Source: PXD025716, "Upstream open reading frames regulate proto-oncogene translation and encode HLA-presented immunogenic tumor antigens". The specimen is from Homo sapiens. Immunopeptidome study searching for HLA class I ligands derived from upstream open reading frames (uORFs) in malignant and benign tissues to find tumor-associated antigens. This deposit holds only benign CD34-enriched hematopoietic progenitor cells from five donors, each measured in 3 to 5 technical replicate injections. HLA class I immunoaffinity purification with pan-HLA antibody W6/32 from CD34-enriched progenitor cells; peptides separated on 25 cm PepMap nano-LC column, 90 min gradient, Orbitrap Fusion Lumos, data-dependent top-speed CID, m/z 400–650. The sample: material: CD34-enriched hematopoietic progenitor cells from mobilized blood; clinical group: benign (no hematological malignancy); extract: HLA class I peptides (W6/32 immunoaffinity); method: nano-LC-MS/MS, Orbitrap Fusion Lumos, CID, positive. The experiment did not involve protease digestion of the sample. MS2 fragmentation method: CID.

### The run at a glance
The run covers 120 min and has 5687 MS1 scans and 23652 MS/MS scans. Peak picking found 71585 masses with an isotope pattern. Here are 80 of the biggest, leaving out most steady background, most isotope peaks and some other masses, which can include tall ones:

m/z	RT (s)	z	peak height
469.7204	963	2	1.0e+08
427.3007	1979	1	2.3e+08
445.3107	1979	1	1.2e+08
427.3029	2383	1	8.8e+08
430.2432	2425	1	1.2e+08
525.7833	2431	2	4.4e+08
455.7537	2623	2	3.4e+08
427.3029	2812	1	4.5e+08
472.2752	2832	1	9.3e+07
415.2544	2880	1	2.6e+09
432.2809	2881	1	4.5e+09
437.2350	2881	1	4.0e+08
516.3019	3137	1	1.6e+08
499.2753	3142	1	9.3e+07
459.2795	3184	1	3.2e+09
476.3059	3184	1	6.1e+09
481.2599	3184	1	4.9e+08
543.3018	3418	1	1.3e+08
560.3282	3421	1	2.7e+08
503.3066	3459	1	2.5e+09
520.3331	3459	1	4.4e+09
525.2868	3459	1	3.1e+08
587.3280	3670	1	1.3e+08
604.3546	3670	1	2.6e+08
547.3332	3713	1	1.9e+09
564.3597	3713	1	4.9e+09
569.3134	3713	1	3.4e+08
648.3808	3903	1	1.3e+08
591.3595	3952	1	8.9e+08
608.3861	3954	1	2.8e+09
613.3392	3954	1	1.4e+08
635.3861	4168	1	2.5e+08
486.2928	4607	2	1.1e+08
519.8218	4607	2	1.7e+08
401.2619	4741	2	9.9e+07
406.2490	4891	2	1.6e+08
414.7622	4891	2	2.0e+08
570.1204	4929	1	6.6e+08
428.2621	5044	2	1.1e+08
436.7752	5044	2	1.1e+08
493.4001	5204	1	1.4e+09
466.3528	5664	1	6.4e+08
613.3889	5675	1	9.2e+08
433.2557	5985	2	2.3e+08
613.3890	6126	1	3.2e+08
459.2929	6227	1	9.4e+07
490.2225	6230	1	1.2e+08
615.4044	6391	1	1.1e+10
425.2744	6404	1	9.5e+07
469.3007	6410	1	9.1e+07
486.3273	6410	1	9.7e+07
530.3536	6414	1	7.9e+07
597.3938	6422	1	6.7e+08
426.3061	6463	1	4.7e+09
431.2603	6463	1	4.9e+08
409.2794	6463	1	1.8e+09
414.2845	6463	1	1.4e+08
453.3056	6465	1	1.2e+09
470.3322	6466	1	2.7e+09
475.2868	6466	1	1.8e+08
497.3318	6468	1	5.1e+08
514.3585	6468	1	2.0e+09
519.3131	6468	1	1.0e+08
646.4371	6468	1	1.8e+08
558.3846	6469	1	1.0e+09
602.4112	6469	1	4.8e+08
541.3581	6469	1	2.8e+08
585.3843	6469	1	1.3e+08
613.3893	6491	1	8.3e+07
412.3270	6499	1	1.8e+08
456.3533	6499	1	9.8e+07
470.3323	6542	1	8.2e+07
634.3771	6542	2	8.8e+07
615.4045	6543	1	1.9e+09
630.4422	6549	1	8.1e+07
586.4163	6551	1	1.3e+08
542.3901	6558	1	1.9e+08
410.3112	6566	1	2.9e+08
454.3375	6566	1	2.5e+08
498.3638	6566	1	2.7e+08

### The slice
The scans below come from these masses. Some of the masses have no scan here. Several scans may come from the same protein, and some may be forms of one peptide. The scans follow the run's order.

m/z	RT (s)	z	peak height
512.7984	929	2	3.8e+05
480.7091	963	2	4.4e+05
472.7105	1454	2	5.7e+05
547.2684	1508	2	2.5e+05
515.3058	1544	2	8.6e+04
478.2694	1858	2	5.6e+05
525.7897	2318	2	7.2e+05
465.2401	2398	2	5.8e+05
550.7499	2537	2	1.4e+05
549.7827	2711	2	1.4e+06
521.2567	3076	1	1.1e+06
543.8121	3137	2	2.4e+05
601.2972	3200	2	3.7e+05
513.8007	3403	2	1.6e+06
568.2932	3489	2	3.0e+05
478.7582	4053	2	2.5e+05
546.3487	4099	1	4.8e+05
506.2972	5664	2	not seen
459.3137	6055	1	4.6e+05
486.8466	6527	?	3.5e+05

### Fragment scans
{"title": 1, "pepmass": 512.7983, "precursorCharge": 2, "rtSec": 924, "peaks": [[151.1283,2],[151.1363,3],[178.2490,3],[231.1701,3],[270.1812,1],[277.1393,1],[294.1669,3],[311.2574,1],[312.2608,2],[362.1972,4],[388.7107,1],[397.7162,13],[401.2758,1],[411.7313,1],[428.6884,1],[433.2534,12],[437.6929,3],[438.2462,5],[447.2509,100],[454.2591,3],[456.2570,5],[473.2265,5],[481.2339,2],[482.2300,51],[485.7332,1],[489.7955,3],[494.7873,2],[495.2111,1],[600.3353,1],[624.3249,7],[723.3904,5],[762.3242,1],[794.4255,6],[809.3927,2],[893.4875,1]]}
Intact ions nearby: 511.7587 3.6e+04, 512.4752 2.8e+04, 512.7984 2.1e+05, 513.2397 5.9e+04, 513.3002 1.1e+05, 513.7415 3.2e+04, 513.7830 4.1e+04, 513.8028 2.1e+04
What each peak is: {"231.1701": "y2 +VI", "401.2758": "y4 +VA", "294.1669": "b2 +HR", "624.3249": "b5 +SKD", "723.3904": "b6 +V", "362.1972": "b6++", "794.4255": "b7 +A", "397.7162": "b7++", "893.4875": "b8 +V", "447.2509": "b8++", "277.1393": "b2-NH3", "388.7107": "b7-H2O++", "438.2462": "b8-H2O++", "270.1812": "internal VAV"}
Proposed peptides:
#1 HRSKDVAVI | confident, 99%

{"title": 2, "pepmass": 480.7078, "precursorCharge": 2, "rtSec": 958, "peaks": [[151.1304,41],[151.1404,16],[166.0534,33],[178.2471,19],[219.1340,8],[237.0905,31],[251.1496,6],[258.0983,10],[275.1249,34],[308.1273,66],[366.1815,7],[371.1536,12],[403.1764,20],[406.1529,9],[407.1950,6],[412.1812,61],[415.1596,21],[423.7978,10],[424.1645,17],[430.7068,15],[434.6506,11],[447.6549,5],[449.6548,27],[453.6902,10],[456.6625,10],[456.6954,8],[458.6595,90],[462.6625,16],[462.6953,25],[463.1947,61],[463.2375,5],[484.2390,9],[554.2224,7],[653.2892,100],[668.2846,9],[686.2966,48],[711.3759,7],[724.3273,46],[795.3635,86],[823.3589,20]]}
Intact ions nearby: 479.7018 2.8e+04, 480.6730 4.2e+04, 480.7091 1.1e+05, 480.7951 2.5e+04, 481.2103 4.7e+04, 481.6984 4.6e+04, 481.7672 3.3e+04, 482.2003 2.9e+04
What each peak is: {"166.0534": "y1 +M(+15.99)", "237.0905": "y2 +A", "308.1273": "y3 +A", "407.1950": "y4 +V", "554.2224": "b5", "653.2892": "b6 +V", "724.3273": "b7 +A", "795.3635": "b8 +A"}
Proposed peptides:
#1 THEDAVAAM(+15.99) | confident, 99%

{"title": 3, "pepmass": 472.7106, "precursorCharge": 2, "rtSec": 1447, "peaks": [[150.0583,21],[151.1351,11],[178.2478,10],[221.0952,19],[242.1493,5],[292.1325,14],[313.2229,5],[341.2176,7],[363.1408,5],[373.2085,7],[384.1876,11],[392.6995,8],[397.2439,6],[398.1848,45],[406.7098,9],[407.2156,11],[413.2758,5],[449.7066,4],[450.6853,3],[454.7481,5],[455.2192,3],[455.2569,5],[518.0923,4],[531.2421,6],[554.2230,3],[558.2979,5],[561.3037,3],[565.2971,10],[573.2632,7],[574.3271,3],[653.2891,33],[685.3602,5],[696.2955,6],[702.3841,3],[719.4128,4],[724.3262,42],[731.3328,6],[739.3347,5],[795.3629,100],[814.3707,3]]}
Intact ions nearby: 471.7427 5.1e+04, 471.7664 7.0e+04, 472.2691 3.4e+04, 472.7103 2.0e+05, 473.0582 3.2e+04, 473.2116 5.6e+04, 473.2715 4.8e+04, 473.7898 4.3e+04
Compared with scan 2, this peptide measures about 15.99 Da lighter. The peaks in common include scan 2's b5, b6, b7 and b8. Shifted by that mass: that scan's y1 to 150.0583, y2 to 221.0952, y3 to 292.1325.
What each peak is: {"150.0583": "y1 +M", "221.0952": "y2 +A", "292.1325": "y3 +A", "554.2230": "b5", "653.2891": "b6 +V", "724.3262": "b7 +A", "795.3629": "b8 +A", "398.1848": "b8++", "242.1493": "internal AVA"}
Proposed peptides:
#1 THEDAVAAM | confident, 99%

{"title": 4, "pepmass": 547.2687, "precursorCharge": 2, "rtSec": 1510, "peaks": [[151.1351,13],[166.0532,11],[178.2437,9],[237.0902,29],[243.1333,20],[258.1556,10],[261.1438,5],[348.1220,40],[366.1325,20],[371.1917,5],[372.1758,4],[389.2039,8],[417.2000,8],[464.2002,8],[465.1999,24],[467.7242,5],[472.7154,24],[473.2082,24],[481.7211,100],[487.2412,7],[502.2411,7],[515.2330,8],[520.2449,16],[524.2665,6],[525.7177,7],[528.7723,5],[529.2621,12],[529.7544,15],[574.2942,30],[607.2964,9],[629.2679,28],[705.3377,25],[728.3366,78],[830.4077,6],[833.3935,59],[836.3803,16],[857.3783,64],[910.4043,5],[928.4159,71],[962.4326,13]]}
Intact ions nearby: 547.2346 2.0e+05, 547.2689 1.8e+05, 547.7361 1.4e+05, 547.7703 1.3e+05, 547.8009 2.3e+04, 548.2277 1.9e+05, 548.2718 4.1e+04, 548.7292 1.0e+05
What each peak is: {"261.1438": "y2 +EL", "389.2039": "y3 +Q", "520.2449": "y4 +M", "836.3803": "y7 +TSQ", "258.1556": "b2 +TR", "574.2942": "b5 +TSQ", "705.3377": "b6 +M", "833.3935": "b7 +Q", "417.2000": "b7++", "962.4326": "b8 +E", "481.7211": "b8++", "243.1333": "y2-H2O", "371.1917": "y3-H2O", "372.1758": "y3-NH3", "472.7154": "b8-H2O++", "473.2082": "b8-NH3++"}
Proposed peptides:
#1 TRTSQMQEL | confident, 99%
Looks chimeric with: FHNTEVEAM(+15.99) (2+), giving y1 166.0532, y2 237.0902, y3 366.1325, y4 465.1999, b5 629.2679, b6 728.3366, b7 857.3783, b8 928.4159

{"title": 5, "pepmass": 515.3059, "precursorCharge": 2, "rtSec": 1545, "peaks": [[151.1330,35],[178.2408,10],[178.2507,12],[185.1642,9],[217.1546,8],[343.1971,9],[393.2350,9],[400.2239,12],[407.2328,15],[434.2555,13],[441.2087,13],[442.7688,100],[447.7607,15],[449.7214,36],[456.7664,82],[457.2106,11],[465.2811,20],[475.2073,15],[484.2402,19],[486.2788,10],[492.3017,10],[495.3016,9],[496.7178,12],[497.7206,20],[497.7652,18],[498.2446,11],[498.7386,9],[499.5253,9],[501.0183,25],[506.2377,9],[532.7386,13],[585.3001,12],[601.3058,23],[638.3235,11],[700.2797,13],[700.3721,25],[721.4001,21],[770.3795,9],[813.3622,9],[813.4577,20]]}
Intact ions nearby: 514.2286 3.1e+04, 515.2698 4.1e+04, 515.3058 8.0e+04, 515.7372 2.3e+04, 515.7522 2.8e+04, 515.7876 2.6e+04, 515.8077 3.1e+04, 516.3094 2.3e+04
What each peak is: {"217.1546": "y2 +VV", "486.2788": "b4", "601.3058": "b5 +D", "700.3721": "b6 +V", "813.4577": "b7 +L", "407.2328": "b7++", "456.7664": "b8++ +V", "447.7607": "b8-H2O++", "343.1971": "internal KDV"}
Proposed peptides:
#1 NRSKDVLVV | confident, 99%

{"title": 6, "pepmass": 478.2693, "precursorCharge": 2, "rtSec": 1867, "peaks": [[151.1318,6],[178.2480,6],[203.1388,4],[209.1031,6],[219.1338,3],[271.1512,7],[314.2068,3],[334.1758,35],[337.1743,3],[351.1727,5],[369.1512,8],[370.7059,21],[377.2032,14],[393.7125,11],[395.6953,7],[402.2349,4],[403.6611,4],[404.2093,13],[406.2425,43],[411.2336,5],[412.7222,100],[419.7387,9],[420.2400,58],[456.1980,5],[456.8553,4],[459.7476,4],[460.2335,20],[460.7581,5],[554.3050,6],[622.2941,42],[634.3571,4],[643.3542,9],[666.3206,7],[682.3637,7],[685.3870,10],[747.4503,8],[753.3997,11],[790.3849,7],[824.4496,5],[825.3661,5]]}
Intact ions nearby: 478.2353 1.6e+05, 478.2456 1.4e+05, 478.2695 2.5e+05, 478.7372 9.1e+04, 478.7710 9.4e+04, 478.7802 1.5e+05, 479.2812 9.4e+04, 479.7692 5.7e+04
What each peak is: {"203.1388": "y2 +AL", "402.2349": "y4 +QA", "685.3870": "y7 +PSV", "271.1512": "b2 +NR", "554.3050": "b5 +PSV", "682.3637": "b6 +Q", "753.3997": "b7 +A", "377.2032": "b7++", "412.7222": "b8++ +A", "404.2093": "b8-NH3++"}
Proposed peptides:
#1 NRPSVQAAL | confident, 99%

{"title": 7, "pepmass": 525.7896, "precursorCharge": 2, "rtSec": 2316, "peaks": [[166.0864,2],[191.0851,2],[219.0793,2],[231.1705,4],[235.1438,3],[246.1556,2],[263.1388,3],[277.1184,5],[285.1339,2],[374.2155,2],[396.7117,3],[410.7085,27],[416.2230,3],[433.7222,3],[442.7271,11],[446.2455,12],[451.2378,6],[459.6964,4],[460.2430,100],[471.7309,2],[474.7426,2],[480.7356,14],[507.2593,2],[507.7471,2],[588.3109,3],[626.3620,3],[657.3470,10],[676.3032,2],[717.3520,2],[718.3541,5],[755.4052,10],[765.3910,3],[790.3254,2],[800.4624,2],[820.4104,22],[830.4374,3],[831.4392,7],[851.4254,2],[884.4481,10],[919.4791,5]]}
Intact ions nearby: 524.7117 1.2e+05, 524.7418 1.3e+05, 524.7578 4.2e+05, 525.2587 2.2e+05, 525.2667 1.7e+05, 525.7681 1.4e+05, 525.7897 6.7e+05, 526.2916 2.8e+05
What each peak is: {"231.1705": "y2 +VL", "657.3470": "b5", "820.4104": "b6 +Y", "410.7085": "b6++", "919.4791": "b7 +V", "460.2430": "b7++", "451.2378": "b7-H2O++", "235.1438": "internal YV-CO", "263.1388": "internal YV"}
Proposed peptides:
#1 HRTYVYVL | fairly confident, 90%

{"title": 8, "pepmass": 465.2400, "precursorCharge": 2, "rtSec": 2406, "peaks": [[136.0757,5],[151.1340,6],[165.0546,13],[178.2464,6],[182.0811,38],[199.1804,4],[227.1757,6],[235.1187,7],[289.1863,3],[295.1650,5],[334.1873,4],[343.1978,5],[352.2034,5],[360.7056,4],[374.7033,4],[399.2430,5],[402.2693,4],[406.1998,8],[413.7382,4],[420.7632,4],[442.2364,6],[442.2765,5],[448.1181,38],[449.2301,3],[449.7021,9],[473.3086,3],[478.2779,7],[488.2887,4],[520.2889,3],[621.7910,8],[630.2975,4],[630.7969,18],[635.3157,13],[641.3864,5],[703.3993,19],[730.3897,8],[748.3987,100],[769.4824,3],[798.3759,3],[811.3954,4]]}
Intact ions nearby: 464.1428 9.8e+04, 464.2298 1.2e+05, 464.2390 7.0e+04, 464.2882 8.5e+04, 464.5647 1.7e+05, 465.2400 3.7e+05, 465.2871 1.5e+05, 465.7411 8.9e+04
What each peak is: {"182.0811": "y1 +Y", "295.1650": "y2 +I", "520.2889": "b5", "635.3157": "b6 +D", "748.3987": "b7 +I", "374.7033": "b7++", "798.3759": "y7-H2O", "730.3897": "b7-H2O", "235.1187": "internal PH", "136.0757": "imm Y"}
Proposed peptides:
#1 LPHATDIY | fairly confident, 90%

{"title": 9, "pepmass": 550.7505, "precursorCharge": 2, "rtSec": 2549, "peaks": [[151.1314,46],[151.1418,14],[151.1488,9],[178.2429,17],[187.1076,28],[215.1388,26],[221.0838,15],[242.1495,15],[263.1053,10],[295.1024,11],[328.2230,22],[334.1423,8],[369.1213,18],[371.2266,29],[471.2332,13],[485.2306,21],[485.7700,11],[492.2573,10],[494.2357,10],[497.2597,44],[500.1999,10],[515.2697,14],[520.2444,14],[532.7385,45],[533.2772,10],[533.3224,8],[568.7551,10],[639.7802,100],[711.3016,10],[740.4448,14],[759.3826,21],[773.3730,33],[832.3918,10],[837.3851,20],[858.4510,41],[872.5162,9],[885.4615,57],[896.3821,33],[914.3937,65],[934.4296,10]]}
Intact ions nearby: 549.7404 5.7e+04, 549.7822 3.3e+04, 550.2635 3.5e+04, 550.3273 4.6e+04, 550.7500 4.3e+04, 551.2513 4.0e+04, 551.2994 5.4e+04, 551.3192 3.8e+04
What each peak is: {"187.1076": "y2 +PA", "334.1423": "y3 +M(+15.99)", "914.3937": "b9", "485.2306": "b6-H2O", "896.3821": "b9-H2O"}
Proposed peptides:
#1 SLGSTGTYM(+15.99)PA | tentative, 60%

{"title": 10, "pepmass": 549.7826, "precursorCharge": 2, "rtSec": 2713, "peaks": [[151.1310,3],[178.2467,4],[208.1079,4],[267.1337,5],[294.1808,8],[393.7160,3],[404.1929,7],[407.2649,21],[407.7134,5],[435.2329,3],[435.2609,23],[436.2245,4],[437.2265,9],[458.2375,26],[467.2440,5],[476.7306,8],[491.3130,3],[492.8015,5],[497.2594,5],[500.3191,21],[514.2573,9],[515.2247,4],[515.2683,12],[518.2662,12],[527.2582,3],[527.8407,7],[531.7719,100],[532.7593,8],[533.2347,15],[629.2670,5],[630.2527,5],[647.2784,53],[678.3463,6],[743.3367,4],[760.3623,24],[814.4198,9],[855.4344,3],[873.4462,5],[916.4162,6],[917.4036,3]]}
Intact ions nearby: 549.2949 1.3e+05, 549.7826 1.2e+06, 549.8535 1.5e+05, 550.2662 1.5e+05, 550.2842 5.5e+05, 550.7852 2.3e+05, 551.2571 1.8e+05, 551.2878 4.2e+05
What each peak is: {"267.1337": "y2 +TF", "404.1929": "y3 +H", "533.2347": "y4 +E", "647.2784": "y5 +N", "760.3623": "y6 +L", "873.4462": "y7 +I", "437.2265": "y7++", "467.2440": "b8++", "515.2247": "y4-H2O", "629.2670": "y5-H2O", "630.2527": "y5-NH3", "743.3367": "y6-NH3", "855.4344": "y7-H2O", "208.1079": "b2-H2O", "435.2609": "b4-NH3", "678.3463": "b6-NH3", "814.4198": "b7-H2O", "407.7134": "b7-H2O++", "458.2375": "b8-H2O++"}
Proposed peptides:
#1 QPILNEHTF | confident, 99%

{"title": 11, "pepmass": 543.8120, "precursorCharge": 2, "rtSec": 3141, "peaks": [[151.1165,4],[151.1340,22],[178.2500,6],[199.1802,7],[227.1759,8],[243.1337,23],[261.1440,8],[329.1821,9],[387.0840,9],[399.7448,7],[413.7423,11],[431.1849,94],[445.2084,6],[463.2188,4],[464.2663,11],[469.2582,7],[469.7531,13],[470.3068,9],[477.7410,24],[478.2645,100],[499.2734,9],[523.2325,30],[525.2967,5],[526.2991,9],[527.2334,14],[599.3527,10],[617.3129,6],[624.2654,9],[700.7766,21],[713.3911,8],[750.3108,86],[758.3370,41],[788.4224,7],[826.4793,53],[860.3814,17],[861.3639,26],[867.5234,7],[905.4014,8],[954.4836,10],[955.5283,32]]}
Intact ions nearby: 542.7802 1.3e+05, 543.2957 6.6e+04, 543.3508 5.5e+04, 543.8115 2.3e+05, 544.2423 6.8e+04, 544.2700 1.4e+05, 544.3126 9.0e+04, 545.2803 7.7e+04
What each peak is: {"261.1440": "y2 +EL", "617.3129": "y5 +ENI", "470.3068": "b4", "599.3527": "b5 +E", "713.3911": "b6 +N", "826.4793": "b7 +I", "413.7423": "b7++", "955.5283": "b8 +E", "478.2645": "b8++", "243.1337": "y2-H2O", "469.2582": "b8-H2O++", "469.7531": "b8-NH3++"}
Proposed peptides:
#1 TRIVENIEL | confident, 99%

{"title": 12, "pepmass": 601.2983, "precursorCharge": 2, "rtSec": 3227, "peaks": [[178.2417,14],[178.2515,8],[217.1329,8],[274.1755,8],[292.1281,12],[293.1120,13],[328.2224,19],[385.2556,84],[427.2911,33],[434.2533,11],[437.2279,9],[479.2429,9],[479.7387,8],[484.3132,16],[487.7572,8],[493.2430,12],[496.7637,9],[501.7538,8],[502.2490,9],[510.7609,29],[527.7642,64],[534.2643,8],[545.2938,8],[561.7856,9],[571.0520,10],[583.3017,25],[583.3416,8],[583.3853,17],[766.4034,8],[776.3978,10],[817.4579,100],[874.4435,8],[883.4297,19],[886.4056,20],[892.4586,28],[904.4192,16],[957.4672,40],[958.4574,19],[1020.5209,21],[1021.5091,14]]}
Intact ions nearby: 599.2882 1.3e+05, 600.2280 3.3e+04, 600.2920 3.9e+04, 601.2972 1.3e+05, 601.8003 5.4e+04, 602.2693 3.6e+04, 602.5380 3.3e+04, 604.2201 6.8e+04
What each peak is: {"957.4672": "y8", "479.2429": "y8++", "527.7642": "y9++ +P", "892.4586": "b8", "1020.5209": "b9 +Q", "510.7609": "b9++", "292.1281": "y2-H2O", "293.1120": "y2-NH3", "874.4435": "b8-H2O", "501.7538": "b9-H2O++", "502.2490": "b9-NH3++", "217.1329": "a2"}
Proposed peptides:
#1 FPFEKGSVQY | fairly confident, 90%

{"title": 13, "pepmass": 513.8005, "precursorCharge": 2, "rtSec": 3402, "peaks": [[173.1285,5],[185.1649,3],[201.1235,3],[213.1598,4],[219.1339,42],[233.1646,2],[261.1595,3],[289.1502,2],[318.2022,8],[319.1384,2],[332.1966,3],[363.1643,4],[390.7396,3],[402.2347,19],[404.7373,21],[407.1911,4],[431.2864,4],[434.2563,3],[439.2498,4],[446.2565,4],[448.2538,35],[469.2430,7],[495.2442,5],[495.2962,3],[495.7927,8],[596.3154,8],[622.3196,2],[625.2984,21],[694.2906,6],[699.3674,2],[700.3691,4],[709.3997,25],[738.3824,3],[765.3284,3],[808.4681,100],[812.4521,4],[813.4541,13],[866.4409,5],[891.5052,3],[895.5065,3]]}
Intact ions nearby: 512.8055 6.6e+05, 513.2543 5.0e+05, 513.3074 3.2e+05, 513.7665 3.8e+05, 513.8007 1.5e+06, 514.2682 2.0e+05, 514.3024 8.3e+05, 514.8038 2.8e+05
What each peak is: {"219.1339": "y2 +SL", "318.2022": "y3 +V", "431.2864": "y4 +L", "596.3154": "b5", "709.3997": "b6 +L", "808.4681": "b7 +V", "404.7373": "b7++", "895.5065": "b8 +S", "448.2538": "b8++", "201.1235": "y2-H2O", "439.2498": "b8-H2O++", "185.1649": "internal LV-CO", "213.1598": "internal LV"}
Proposed peptides:
#1 NRDPILVSL | confident, 99%

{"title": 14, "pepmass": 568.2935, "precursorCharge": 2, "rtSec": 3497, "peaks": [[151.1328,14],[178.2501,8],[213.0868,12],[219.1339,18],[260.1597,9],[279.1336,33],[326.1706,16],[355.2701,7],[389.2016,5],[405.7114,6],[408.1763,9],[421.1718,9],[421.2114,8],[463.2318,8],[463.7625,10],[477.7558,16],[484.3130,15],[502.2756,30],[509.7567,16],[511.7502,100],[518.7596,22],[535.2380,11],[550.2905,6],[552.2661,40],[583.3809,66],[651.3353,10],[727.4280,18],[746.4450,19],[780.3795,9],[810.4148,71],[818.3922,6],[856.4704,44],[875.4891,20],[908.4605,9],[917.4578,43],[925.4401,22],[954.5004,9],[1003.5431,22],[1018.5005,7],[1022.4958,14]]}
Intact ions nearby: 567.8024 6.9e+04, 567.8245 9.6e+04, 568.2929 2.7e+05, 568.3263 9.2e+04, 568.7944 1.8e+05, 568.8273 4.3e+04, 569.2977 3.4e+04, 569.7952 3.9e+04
What each peak is: {"810.4148": "y6", "405.7114": "y6++", "925.4401": "y7 +D", "1022.4958": "y8 +P", "511.7502": "y8++", "326.1706": "b3 +IPD", "552.2661": "b5 +PE", "954.5004": "b8 +RVF", "477.7558": "b8++"}
Proposed peptides:
#1 IPDPERVFY | confident, 99%
Looks chimeric with: KLLEVYEQL (2+), giving y2 260.1597, b3 355.2701, y3 389.2016, b4 484.3130, b5 583.3809, y5 651.3353, b6 746.4450, y6 780.3795, b7 875.4891, b8 1003.5431

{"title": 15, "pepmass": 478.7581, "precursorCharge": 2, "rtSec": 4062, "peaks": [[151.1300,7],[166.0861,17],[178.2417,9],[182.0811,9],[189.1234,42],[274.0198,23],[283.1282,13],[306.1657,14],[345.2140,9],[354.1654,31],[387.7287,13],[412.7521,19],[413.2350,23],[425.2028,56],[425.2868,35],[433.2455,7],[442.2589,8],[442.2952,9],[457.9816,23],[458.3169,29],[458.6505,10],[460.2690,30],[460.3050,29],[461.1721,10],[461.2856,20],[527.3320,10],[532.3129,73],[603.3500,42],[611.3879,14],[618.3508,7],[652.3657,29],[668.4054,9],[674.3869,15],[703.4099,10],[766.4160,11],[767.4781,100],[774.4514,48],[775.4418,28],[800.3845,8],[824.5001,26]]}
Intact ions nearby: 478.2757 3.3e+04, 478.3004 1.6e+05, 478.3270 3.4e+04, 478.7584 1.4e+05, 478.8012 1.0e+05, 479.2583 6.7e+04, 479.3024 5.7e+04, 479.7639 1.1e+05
What each peak is: {"182.0811": "y1 +Y", "283.1282": "y2 +T", "354.1654": "y3 +A", "425.2028": "y4 +A", "433.2455": "b4", "532.3129": "b5 +V", "603.3500": "b6 +A", "674.3869": "b7 +A", "775.4418": "b8 +T", "766.4160": "y7-H2O"}
Proposed peptides:
#1 TALFVAATY | confident, 99%
Looks chimeric with: RLIDLGVGL (2+), giving y2 189.1234, y4 345.2140, b5 611.3879, b6 668.4054, b7 767.4781, b8 824.5001

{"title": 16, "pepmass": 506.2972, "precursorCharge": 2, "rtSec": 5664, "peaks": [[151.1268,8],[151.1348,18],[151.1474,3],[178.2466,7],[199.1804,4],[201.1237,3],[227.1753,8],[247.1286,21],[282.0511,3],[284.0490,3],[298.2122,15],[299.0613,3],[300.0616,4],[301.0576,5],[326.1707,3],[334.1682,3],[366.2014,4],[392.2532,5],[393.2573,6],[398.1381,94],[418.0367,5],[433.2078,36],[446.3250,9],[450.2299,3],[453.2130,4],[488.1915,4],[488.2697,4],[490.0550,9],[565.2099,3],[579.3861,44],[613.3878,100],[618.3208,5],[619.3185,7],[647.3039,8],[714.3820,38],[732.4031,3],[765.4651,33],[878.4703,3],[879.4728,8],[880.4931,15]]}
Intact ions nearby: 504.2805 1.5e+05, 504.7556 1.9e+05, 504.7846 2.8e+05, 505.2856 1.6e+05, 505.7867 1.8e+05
What each peak is: {"247.1286": "y2 +DL", "433.2078": "y3 +W", "714.3820": "y6 +PLA", "227.1753": "b2 +IL", "298.2122": "b3 +A", "579.3861": "b6 +PLA", "765.4651": "b7 +W", "880.4931": "b8 +D", "199.1804": "a2"}
Proposed peptides:
#1 ILAPLAWDL | confident, 99%

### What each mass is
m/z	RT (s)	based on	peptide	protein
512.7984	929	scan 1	HRSKDVAVI	ADA2
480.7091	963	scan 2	THEDAVAAM(+15.99)	HNRNPH1 (or a close relative)
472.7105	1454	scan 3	THEDAVAAM	HNRNPH1 (or a close relative)
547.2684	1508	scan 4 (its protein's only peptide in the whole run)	TRTSQMQEL	PRPF4 (rests on one peptide)
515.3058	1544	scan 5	NRSKDVLVV	HERC1
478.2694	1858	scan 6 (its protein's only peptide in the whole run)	NRPSVQAAL	CHTOP (rests on one peptide)
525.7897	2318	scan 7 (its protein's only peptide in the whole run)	HRTYVYVL	NUDT3 (or a close relative) (rests on one peptide)
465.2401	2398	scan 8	LPHATDIY	HERC1
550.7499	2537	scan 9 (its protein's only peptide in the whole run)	SLGSTGTYM(+15.99)PA (uncertain)	RBMS1, if the peptide is right (rests on one peptide)
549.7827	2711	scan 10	QPILNEHTF	HP (or a close relative)
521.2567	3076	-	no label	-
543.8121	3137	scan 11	TRIVENIEL	VPS13D
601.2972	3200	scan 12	FPFEKGSVQY	DEK
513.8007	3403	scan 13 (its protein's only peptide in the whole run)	NRDPILVSL	CORO2A (rests on one peptide)
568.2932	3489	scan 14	IPDPERVFY	PDCD11
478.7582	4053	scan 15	TALFVAATY	RPN2
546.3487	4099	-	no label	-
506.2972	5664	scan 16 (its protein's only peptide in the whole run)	ILAPLAWDL	NRM (rests on one peptide)
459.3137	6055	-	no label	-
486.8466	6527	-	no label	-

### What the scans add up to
- Scans 5 and 8: 2 peptides of Probable E3 ubiquitin-protein ligase HERC1 (HERC1, Q15751). These scans cover residues 1023-1030 and 3808-3816 of its 4861 residues.